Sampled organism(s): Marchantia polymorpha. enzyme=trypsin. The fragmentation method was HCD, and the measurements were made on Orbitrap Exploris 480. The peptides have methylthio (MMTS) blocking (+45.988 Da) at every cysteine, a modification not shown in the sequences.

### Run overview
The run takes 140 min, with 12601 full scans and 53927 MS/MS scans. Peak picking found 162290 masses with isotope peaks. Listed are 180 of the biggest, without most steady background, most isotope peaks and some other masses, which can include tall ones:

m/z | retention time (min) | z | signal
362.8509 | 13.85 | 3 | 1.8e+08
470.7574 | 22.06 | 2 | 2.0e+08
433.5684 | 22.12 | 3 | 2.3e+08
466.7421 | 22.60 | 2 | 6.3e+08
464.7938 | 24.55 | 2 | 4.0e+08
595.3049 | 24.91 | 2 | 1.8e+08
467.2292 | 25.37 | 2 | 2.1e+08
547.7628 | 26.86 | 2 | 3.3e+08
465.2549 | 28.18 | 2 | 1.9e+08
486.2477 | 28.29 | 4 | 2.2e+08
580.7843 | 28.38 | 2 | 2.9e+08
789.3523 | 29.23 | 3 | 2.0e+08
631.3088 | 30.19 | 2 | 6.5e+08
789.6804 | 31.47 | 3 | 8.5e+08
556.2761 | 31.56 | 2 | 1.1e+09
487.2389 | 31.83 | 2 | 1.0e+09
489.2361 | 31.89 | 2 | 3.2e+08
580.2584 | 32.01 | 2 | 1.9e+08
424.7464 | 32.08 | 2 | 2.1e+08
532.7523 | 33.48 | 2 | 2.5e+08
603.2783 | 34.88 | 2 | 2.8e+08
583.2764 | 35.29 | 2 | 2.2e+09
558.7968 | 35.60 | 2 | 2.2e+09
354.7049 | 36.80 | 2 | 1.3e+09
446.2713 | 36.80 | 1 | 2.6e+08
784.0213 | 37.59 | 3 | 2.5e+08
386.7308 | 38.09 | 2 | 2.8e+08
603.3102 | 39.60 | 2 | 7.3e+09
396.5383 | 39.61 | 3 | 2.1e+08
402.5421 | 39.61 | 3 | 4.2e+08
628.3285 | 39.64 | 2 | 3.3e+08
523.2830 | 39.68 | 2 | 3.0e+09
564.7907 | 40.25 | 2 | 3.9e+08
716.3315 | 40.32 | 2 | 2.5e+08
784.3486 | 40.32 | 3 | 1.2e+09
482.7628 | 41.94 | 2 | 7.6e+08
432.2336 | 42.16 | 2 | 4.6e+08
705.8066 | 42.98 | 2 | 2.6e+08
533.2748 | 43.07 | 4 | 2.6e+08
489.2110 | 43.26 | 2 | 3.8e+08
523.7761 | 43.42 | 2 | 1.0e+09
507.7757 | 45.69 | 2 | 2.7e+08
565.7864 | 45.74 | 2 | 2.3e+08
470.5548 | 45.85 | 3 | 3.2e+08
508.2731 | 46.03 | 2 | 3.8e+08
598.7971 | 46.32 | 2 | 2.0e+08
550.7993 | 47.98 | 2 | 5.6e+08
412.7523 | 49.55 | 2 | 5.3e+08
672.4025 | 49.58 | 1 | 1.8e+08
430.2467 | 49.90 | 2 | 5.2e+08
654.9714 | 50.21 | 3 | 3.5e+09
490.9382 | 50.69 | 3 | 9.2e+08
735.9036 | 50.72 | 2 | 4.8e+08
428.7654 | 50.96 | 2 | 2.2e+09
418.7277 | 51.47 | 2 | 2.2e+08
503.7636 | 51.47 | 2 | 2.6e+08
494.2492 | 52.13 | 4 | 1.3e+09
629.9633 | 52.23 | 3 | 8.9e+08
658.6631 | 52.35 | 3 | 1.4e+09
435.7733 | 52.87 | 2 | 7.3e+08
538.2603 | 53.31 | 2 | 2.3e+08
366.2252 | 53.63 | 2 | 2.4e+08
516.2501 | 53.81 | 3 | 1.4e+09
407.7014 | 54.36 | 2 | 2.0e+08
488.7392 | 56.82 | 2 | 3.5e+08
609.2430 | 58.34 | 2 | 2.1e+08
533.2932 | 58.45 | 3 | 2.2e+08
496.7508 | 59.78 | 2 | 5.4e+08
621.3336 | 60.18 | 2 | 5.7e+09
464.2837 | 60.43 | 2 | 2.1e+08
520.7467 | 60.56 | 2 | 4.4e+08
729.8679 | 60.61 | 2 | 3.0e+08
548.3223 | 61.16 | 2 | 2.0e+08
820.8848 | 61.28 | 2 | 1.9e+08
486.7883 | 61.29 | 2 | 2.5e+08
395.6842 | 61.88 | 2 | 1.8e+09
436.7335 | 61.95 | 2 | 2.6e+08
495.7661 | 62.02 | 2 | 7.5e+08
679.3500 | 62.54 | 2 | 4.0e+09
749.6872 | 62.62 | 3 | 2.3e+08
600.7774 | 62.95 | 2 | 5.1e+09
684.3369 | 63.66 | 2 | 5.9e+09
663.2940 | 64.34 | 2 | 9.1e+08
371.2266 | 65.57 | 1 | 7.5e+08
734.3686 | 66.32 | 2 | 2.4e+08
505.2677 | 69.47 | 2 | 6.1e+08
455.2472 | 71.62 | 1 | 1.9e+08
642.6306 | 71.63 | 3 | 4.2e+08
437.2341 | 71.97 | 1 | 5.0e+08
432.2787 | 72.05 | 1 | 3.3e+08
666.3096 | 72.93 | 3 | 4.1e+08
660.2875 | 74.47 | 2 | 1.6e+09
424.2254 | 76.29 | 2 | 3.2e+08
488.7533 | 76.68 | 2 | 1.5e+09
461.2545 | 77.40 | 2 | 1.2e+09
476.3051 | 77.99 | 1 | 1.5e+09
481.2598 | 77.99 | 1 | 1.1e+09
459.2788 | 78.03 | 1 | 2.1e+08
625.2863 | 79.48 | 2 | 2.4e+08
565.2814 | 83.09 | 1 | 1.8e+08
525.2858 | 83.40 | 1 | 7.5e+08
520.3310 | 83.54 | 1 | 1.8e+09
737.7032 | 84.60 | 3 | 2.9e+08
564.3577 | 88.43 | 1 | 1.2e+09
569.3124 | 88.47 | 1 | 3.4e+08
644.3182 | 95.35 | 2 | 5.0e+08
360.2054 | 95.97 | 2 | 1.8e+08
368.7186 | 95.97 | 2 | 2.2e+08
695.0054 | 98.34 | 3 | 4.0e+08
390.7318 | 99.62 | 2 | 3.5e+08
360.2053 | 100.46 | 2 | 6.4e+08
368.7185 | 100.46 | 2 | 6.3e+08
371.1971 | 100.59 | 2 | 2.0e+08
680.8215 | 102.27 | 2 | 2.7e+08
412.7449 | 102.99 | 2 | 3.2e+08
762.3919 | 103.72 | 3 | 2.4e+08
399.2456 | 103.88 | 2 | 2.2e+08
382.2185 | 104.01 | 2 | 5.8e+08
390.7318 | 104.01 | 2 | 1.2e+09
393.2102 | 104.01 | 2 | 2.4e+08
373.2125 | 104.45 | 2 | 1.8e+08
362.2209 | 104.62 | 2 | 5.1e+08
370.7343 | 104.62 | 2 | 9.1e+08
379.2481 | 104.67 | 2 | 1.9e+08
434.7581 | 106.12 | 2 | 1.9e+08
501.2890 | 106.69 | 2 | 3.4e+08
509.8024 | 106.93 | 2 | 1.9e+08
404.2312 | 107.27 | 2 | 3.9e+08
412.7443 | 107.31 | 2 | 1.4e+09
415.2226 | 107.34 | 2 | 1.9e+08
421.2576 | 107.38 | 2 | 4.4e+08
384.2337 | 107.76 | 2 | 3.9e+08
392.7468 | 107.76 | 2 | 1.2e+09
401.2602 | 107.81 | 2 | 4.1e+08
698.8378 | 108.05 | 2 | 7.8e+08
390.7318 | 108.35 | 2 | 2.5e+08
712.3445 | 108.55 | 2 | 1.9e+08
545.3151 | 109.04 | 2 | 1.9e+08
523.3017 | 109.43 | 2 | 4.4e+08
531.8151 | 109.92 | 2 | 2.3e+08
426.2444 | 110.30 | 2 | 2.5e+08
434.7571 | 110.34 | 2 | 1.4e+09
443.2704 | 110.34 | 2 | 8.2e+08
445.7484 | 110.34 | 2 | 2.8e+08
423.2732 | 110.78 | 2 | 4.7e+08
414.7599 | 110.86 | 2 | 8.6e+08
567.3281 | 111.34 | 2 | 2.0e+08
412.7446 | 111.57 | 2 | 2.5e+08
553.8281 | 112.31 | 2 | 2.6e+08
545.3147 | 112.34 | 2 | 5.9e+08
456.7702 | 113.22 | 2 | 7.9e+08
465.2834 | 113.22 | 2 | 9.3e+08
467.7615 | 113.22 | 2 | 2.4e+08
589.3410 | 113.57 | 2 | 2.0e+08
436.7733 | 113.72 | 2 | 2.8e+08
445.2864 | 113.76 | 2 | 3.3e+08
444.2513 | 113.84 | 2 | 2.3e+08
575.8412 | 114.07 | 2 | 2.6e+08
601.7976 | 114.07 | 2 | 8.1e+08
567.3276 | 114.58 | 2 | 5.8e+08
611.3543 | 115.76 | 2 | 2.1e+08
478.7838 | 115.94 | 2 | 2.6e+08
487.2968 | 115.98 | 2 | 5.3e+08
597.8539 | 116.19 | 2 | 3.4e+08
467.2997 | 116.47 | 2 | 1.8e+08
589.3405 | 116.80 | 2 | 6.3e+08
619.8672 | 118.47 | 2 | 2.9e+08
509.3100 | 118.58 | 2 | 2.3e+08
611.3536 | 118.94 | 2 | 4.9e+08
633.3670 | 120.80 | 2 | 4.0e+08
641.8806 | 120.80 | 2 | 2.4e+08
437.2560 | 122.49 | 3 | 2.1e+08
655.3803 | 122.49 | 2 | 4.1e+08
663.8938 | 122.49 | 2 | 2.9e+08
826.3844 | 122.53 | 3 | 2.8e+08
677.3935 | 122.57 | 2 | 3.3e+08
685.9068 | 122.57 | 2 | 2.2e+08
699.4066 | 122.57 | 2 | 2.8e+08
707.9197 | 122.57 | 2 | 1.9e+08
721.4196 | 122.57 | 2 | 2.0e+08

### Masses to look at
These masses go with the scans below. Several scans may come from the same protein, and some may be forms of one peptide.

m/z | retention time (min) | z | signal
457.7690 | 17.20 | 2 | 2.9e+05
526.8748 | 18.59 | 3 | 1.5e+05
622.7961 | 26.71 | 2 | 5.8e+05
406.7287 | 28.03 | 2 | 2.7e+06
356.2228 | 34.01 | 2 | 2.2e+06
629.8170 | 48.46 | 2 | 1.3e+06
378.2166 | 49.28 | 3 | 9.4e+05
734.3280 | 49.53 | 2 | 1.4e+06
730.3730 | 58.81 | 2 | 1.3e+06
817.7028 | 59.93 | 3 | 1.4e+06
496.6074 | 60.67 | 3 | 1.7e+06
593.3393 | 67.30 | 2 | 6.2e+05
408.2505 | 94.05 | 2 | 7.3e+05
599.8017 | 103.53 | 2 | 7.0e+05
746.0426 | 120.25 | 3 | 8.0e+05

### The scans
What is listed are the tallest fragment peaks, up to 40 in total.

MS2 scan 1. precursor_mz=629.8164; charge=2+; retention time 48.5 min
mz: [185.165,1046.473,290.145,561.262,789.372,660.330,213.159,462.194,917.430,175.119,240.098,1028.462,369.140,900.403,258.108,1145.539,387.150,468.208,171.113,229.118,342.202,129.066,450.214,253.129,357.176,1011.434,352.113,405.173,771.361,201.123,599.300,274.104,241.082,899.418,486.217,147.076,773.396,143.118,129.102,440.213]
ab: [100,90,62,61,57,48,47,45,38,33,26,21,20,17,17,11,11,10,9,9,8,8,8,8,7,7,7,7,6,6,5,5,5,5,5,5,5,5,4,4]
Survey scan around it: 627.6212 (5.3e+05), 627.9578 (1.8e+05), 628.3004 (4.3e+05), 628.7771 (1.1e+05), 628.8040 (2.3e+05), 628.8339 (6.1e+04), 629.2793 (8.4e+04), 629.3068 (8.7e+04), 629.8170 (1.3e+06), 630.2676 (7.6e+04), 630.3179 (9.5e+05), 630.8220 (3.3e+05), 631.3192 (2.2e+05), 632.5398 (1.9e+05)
Top candidate: LVEQEVVGDDR, near certain
Source protein: ABC transporter domain-containing protein (AXG93_4343s1270, A0A176VU79)
Ions assigned: 185.165 = a2; 1046.473 = y9; 290.145 = y2; 561.262 = y5; 789.372 = y7; 660.330 = y6; 213.159 = b2; 462.194 = y4; 917.430 = y8; 175.119 = y1; 240.098 = int EQ-H2O; 1028.462 = y9-H2O; 369.140 = int EQE-H2O; 900.403 = y8-NH3; 258.108 = int EQ; 1145.539 = y10; 387.150 = int EQE; 229.118 = int VE; 342.202 = b3; 450.214 = y8-H2O^2; 357.176 = int VEQ; 405.173 = y3; 771.361 = y7-H2O; 201.123 = int VE-CO; 599.300 = b5; 899.418 = y8-H2O; 486.217 = int VEQE

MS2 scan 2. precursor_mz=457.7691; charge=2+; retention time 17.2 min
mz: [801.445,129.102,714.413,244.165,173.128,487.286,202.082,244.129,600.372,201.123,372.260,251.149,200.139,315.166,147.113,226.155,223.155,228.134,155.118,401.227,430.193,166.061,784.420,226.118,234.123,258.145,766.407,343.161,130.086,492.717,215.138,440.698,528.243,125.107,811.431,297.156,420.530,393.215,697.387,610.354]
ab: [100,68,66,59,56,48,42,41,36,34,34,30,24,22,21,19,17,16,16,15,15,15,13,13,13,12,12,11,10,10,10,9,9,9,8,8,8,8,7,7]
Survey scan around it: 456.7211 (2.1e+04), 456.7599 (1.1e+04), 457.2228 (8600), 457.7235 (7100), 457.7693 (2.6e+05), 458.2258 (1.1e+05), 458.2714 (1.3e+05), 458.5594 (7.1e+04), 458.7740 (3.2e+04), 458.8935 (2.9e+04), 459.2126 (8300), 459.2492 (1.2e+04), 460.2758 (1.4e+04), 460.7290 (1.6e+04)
Top candidate: LSNIDKPK, near certain
Source protein: ABC transporter domain-containing protein (AXG93_4343s1270, A0A176VU79)
Ions assigned: 801.445 = y7; 129.102 = y1-H2O; 714.413 = y6; 244.165 = y2; 173.128 = a2; 487.286 = y4; 202.082 = int SN; 244.129 = int DK; 600.372 = y5; 201.123 = b2; 372.260 = y3; 200.139 = int NI-CO; 315.166 = b3; 147.113 = y1; 226.155 = y2-H2O; 228.134 = int NI; 401.227 = y7^2; 430.193 = int SNID; 784.420 = y7-NH3; 343.161 = int NID; 130.086 = y1-NH3; 297.156 = b3-H2O; 697.387 = y6-NH3

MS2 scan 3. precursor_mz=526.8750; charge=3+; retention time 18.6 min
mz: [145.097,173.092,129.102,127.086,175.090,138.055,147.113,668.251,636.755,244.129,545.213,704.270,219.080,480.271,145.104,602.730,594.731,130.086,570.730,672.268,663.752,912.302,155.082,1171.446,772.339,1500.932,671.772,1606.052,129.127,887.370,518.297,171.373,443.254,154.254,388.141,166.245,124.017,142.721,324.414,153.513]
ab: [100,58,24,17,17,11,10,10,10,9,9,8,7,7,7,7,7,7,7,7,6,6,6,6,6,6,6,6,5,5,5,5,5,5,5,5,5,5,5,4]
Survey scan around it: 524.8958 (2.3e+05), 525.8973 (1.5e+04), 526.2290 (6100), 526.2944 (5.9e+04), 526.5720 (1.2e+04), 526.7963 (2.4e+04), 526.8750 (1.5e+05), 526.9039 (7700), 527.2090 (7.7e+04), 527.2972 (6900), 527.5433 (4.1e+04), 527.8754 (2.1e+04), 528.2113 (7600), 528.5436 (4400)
Top candidate: TAAM(ox)DGEDGHDANMK, very likely
Source protein: ABC transporter domain-containing protein (AXG93_4343s1270, A0A176VU79)
Ions assigned: 145.097 = a2; 173.092 = b2; 129.102 = y1-H2O; 147.113 = y1; 668.251 = y12^2; 244.129 = b3; 219.080 = int AM(ox); 594.731 = y11^2; 130.086 = y1-NH3; 155.082 = b2-H2O; 772.339 = y7; 887.370 = y8

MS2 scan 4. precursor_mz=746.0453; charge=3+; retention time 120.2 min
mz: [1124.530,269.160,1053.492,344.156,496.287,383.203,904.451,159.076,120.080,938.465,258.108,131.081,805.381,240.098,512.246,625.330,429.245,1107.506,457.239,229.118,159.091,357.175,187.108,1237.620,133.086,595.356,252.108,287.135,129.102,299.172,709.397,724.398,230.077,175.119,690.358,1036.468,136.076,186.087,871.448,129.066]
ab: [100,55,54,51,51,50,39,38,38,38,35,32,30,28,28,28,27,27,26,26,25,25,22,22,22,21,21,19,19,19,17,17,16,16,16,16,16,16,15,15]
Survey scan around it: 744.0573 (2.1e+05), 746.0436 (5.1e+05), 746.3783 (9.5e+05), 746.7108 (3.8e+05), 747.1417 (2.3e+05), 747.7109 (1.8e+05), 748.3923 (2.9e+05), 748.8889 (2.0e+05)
Top candidate: no peptide assigned

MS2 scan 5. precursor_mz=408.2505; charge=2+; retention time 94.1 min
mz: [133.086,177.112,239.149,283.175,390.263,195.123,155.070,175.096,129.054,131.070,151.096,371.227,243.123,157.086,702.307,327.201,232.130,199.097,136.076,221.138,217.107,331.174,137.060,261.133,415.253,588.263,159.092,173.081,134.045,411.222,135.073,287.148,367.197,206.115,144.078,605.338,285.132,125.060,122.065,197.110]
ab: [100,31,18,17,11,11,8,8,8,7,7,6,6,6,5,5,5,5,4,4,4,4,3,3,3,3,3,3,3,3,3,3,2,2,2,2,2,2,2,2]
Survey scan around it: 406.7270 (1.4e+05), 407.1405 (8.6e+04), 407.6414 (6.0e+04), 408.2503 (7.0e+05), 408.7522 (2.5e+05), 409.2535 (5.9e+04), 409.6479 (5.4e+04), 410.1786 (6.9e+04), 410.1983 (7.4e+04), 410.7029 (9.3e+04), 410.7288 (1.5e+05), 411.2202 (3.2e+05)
Top candidate: unknown

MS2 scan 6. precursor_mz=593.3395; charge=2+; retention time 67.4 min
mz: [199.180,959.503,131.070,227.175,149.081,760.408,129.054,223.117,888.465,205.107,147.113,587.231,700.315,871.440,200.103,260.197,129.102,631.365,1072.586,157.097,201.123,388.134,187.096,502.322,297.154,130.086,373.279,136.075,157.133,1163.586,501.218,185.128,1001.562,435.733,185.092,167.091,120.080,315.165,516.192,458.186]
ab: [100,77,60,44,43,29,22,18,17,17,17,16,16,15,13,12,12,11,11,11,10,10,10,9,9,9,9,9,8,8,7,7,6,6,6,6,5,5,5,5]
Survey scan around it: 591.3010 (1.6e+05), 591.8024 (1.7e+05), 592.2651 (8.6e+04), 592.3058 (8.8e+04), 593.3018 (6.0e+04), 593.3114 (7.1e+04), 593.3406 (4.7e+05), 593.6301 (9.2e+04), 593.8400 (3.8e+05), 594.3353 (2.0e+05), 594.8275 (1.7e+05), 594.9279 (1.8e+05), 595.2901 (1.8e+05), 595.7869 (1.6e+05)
Top candidate: LLAQEEEIIK, near certain
Source protein: Structural maintenance of chromosomes protein (Mp_5g09700, A0AAF6BGP3)
Ions assigned: 199.180 = a2; 959.503 = y8; 227.175 = b2; 760.408 = y6; 888.465 = y7; 147.113 = y1; 871.440 = y7-NH3; 200.103 = int AQ; 260.197 = y2; 129.102 = y1-H2O; 631.365 = y5; 1072.586 = y9; 388.134 = int EEE; 502.322 = y4; 130.086 = y1-NH3; 373.279 = y3; 157.133 = int LA-CO; 501.218 = int EEEI; 185.128 = int LA; 435.733 = y7-H2O^2; 516.192 = int QEEE; 458.186 = int AQEE

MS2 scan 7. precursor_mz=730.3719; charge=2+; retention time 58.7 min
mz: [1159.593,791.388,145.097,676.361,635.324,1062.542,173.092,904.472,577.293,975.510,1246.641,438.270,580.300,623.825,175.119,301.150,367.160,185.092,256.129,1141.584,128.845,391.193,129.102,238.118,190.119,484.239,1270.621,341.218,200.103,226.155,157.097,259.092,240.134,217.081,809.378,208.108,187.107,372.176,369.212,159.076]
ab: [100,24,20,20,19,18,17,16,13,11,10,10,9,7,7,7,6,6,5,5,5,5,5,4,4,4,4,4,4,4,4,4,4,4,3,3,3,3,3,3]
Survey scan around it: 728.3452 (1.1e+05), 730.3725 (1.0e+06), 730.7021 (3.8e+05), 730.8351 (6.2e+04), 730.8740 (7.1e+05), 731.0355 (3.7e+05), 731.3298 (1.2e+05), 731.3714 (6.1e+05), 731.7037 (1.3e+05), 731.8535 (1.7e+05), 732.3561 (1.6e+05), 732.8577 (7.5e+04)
Top candidate: TAQPSALDVSVSER, near certain
Source protein: ABC transporter domain-containing protein (AXG93_4343s1270, A0A176VU79)
Ions assigned: 1159.593 = y11; 791.388 = y7; 145.097 = a2; 676.361 = y6; 635.324 = y12-H2O^2; 1062.542 = y10; 173.092 = b2; 904.472 = y8; 577.293 = y5; 975.510 = y9; 580.300 = y11^2; 175.119 = y1; 301.150 = b3; 185.092 = int PS; 256.129 = int PSA; 1141.584 = y11-H2O; 391.193 = y3; 238.118 = int PSA-H2O; 484.239 = int PSALD; 1270.621 = y12-NH3; 200.103 = int AQ; 157.097 = int PS-CO; 217.081 = int SE; 187.107 = int VS; 369.212 = int PSAL; 159.076 = int SA

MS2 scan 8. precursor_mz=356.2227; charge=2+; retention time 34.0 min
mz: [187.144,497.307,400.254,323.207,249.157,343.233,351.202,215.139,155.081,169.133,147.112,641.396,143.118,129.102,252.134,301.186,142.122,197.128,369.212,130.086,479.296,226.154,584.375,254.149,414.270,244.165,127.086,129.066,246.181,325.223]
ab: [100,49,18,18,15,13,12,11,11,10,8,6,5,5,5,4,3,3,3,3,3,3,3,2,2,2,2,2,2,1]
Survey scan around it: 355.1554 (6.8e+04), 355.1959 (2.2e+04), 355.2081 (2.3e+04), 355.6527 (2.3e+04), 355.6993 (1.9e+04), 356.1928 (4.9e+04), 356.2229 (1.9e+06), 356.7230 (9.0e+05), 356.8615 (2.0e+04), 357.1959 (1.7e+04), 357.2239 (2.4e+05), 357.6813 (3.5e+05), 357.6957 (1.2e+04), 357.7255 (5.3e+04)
Top candidate: TLPGPVK, near certain
Source protein: Glutamine synthetase (AXG93_1052s1080, A0A176VVX0)
Ions assigned: 187.144 = a2; 497.307 = y5; 400.254 = y4; 249.157 = y5^2; 343.233 = y3; 351.202 = b4-H2O; 215.139 = b2; 155.081 = int PG; 147.112 = y1; 129.102 = y1-H2O; 252.134 = int PGP; 197.128 = b2-H2O; 369.212 = b4; 130.086 = y1-NH3; 254.149 = int GPV; 127.086 = int PG-CO; 246.181 = y2; 325.223 = y3-H2O

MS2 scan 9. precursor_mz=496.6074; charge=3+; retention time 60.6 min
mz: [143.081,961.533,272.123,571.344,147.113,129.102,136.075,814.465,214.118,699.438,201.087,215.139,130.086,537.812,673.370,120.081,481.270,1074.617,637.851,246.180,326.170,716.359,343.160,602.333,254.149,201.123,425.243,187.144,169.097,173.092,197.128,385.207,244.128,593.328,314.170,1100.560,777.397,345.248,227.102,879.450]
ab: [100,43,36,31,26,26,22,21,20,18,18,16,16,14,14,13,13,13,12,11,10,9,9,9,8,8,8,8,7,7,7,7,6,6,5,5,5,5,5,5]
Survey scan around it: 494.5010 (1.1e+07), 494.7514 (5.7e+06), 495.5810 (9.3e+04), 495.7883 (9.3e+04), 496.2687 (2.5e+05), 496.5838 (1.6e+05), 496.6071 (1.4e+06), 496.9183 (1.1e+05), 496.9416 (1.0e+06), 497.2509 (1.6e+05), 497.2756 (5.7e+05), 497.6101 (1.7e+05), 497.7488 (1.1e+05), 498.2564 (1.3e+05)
Top candidate: AAAAEIFDKPEVVK, near certain
Source protein: Glutamine synthetase (AXG93_1052s1080, A0A176VVX0)
Ions assigned: 143.081 = b2; 961.533 = y8; 272.123 = int AAE; 571.344 = y5; 147.113 = y1; 129.102 = y1-H2O; 814.465 = y7; 214.118 = b3; 699.438 = y6; 201.087 = int AE; 130.086 = y1-NH3; 537.812 = y9^2; 673.370 = y12^2; 120.081 = imm(F); 481.270 = y8^2; 1074.617 = y9; 637.851 = y11^2; 246.180 = y2; 326.170 = int PEV; 343.160 = int AAAE; 602.333 = y10^2; 173.092 = int AE-CO; 385.207 = int AAEI; 244.128 = int DK; 593.328 = y10-H2O^2; 314.170 = int AEI; 345.248 = y3; 227.102 = int PE

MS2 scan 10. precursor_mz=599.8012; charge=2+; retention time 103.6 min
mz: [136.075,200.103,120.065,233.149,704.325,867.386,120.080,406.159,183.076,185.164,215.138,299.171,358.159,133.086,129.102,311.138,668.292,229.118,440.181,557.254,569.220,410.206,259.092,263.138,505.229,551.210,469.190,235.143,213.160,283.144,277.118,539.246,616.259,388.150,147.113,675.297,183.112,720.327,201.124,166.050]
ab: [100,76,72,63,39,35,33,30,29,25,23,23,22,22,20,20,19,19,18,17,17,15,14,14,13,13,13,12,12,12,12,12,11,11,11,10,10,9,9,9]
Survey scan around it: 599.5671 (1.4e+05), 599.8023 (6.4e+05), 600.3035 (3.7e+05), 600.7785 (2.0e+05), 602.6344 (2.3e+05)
Top candidate: AQVEEFYVIT, near certain
Source protein: Photosystem I reaction center subunit II, chloroplastic (AXG93_3017s1420, A0A176WIF1)
Ions assigned: 136.075 = imm(Y); 200.103 = b2; 120.065 = y1; 233.149 = y2; 704.325 = b6; 867.386 = b7; 120.080 = imm(F); 406.159 = int EEF; 183.076 = b2-NH3; 185.164 = int VI-CO; 215.138 = y2-H2O; 299.171 = b3; 358.159 = int VEE; 311.138 = int FY; 229.118 = int VE; 440.181 = int EFY; 557.254 = b5; 569.220 = int EEFY; 410.206 = b4-H2O; 259.092 = int EE; 263.138 = int YV; 505.229 = int VEEF; 235.143 = int YV-CO; 213.160 = int VI; 283.144 = int FY-CO; 277.118 = int EF; 539.246 = b5-H2O; 388.150 = int EEF-H2O; 201.124 = int VE-CO

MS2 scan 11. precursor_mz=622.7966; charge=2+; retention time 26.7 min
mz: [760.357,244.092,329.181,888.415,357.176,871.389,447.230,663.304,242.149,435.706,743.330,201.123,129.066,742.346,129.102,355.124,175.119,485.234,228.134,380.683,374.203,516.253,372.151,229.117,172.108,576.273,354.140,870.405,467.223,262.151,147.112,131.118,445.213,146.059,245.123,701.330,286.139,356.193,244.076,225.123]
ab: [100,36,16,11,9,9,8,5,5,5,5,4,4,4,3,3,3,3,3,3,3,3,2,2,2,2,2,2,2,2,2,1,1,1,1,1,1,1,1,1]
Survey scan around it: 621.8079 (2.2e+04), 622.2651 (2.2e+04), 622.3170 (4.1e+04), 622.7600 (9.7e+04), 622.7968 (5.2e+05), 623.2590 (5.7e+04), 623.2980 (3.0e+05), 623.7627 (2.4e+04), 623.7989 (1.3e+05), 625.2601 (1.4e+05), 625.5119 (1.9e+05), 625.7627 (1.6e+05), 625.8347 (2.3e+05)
Top candidate: AGDLQPSEGQSR, near certain
Source protein: ABC transporter domain-containing protein (AXG93_4343s1270, A0A176VU79)
Ions assigned: 760.357 = y7; 244.092 = b3; 329.181 = a4; 888.415 = y8; 357.176 = b4; 871.389 = y8-NH3; 447.230 = y4; 663.304 = y6; 242.149 = int LQ; 435.706 = y8-H2O^2; 743.330 = y7-NH3; 201.123 = int DL-CO; 129.066 = b2; 742.346 = y7-H2O; 175.119 = y1; 485.234 = b5; 380.683 = y7^2; 229.117 = int DL; 576.273 = y5; 870.405 = y8-H2O; 467.223 = b5-H2O; 262.151 = y2; 245.123 = y2-NH3; 286.139 = int GDL

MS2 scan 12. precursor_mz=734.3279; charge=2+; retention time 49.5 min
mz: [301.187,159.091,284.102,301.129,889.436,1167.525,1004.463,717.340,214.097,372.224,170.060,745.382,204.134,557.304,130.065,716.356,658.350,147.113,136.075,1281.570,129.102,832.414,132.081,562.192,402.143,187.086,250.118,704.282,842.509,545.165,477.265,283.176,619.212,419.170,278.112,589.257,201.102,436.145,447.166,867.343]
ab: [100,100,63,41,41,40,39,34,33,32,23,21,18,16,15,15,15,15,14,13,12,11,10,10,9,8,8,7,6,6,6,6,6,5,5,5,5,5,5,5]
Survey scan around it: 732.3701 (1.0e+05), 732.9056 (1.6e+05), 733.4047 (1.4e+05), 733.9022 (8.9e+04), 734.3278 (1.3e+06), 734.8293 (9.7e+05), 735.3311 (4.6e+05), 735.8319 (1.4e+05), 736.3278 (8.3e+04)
Top candidate: WNYDGSSTGQAPGK, near certain
Source protein: a variant or close relative of Glutamine synthetase (AXG93_1052s1080, A0A176VVX0)
Ions assigned: 301.187 = y3; 159.091 = imm(W); 284.102 = b2-NH3; 301.129 = b2; 889.436 = y10; 1167.525 = y12; 1004.463 = y11; 372.224 = y4; 745.382 = y8; 204.134 = y2; 557.304 = y6; 658.350 = y7; 147.113 = y1; 136.075 = imm(Y); 1281.570 = y13; 129.102 = y1-H2O; 832.414 = y9; 562.192 = b4-NH3; 250.118 = int NY-CO; 283.176 = y3-H2O; 619.212 = b5-NH3; 278.112 = int NY; 447.166 = b3-NH3

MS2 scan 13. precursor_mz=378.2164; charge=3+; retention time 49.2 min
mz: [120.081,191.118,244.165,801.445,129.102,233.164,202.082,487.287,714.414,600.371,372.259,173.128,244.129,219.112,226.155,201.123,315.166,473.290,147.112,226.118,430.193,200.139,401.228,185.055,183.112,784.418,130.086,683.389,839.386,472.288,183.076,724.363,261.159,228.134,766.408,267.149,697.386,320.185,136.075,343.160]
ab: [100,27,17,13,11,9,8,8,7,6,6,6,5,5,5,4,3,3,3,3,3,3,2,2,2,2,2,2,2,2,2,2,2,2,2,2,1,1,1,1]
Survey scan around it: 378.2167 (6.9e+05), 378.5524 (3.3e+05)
Against scan 2, the neutral mass is about 218.10 Da heavier. The peaks in common include that scan's y1, y2, y3, y4, y5, y6, y7 and y7^2.
Top candidate: AFLSNIDKPK, near certain
Source protein: ABC transporter domain-containing protein (AXG93_4343s1270, A0A176VU79)
Ions assigned: 120.081 = imm(F); 191.118 = a2; 244.165 = y2; 801.445 = y7; 129.102 = y1-H2O; 233.164 = int FL-CO; 202.082 = int SN; 487.287 = y4; 714.414 = y6; 600.371 = y5; 372.259 = y3; 173.128 = int LS-CO; 244.129 = int DK; 219.112 = b2; 226.155 = y2-H2O; 201.123 = int LS; 315.166 = int LSN; 147.112 = y1; 430.193 = int SNID; 200.139 = int NI-CO; 401.228 = y7^2; 183.112 = int LS-H2O; 784.418 = y7-NH3; 130.086 = y1-NH3; 261.159 = int FL; 228.134 = int NI; 697.386 = y6-NH3; 343.160 = int NID

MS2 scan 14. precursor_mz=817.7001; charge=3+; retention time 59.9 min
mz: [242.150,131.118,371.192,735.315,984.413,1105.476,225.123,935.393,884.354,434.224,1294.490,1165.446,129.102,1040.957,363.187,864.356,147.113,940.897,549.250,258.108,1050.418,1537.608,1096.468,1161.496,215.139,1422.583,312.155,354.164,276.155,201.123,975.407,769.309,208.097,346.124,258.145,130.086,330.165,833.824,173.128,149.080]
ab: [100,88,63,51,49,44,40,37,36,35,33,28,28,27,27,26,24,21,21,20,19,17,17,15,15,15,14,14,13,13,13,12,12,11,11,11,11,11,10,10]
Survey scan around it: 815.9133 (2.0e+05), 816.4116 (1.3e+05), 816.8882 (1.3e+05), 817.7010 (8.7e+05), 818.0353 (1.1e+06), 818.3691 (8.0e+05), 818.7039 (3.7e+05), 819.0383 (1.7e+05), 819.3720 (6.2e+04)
Top candidate: LQELSLTEDKEDDAEGEDASEK, near certain
Source protein: ABC transporter domain-containing protein (AXG93_4343s1270, A0A176VU79)
Ions assigned: 242.150 = b2; 371.192 = b3; 735.315 = y7; 984.413 = y18^2; 1105.476 = y20^2; 225.123 = b2-NH3; 935.393 = y9; 884.354 = y16^2; 434.224 = y4; 1294.490 = y12; 1165.446 = y11; 129.102 = y1-H2O; 1040.957 = y19^2; 363.187 = y3; 864.356 = y8; 147.113 = y1; 940.897 = y17^2; 549.250 = y5; 258.108 = int QE; 1050.418 = y10; 1537.608 = y14; 1096.468 = y20-H2O^2; 215.139 = int LT; 1422.583 = y13; 312.155 = int ELS-H2O; 354.164 = b3-NH3; 276.155 = y2; 201.123 = int LS; 975.407 = y18-H2O^2; 769.309 = y14^2; 346.124 = int TED; 258.145 = y2-H2O; 130.086 = y1-NH3; 330.165 = int ELS; 833.824 = y15^2; 173.128 = int LS-CO

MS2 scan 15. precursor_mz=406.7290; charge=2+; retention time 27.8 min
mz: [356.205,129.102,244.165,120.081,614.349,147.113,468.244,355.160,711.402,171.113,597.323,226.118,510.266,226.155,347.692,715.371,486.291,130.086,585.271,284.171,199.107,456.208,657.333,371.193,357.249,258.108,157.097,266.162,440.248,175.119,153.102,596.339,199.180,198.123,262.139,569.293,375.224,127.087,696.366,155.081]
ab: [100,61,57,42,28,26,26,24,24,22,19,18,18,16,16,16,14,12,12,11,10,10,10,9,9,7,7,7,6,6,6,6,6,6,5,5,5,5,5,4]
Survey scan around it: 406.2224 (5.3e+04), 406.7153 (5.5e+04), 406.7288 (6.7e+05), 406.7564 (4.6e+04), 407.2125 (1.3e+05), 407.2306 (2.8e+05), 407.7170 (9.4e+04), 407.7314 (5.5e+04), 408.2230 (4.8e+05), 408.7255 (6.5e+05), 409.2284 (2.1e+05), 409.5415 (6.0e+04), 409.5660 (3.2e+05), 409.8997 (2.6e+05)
Top candidate: TPQELPK, near certain
Source protein: Glutamine synthetase (AXG93_1052s1080, A0A176VVX0)
Ions assigned: 356.205 = y6^2; 129.102 = y1-H2O; 244.165 = y2; 614.349 = y5; 147.113 = y1; 468.244 = int PQEL; 355.160 = int PQE; 711.402 = y6; 171.113 = a2; 597.323 = y5-NH3; 226.118 = int PQ; 226.155 = y2-H2O; 347.692 = y6-NH3^2; 486.291 = y4; 130.086 = y1-NH3; 199.107 = b2; 456.208 = b4; 371.193 = int QEL; 357.249 = y3; 258.108 = int QE; 596.339 = y5-H2O; 198.123 = int PQ-CO; 569.293 = b5

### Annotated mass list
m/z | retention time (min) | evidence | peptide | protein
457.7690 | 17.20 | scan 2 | LSNIDKPK | ABC transporter domain-containing protein (A0A176VU79)
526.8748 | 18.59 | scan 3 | TAAM(ox)DGEDGHDANMK | ABC transporter domain-containing protein (A0A176VU79)
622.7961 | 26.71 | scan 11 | AGDLQPSEGQSR | ABC transporter domain-containing protein (A0A176VU79)
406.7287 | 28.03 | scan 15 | TPQELPK | Glutamine synthetase (A0A176VVX0)
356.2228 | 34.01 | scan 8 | TLPGPVK | Glutamine synthetase (A0A176VVX0)
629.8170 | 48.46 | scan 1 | LVEQEVVGDDR | ABC transporter domain-containing protein (A0A176VU79)
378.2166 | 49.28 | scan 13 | AFLSNIDKPK | ABC transporter domain-containing protein (A0A176VU79)
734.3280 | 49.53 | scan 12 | WNYDGSSTGQAPGK | a variant or close relative of Glutamine synthetase (A0A176VVX0)
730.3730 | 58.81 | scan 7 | TAQPSALDVSVSER | ABC transporter domain-containing protein (A0A176VU79)
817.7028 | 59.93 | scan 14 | LQELSLTEDKEDDAEGEDASEK | ABC transporter domain-containing protein (A0A176VU79)
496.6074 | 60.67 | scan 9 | AAAAEIFDKPEVVK | Glutamine synthetase (A0A176VVX0)
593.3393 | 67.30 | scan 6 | LLAQEEEIIK | Structural maintenance of chromosomes protein (A0AAF6BGP3)
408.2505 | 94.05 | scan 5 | unlabelled | -
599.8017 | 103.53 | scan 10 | AQVEEFYVIT | Photosystem I reaction center subunit II, chloroplastic (A0A176WIF1)
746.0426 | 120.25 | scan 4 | unlabelled | -

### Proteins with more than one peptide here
- Scans 1, 2, 3, 7, 11, 13 and 14: 7 peptides of ABC transporter domain-containing protein (AXG93_4343s1270, A0A176VU79). These scans cover residues 38-47, 104-117, 156-170, 232-242, 265-286 and 551-562 of its 725 residues.
- Scans 8, 9, 12 and 15: 4 peptides of Glutamine synthetase (AXG93_1052s1080, A0A176VVX0) or of its close relatives.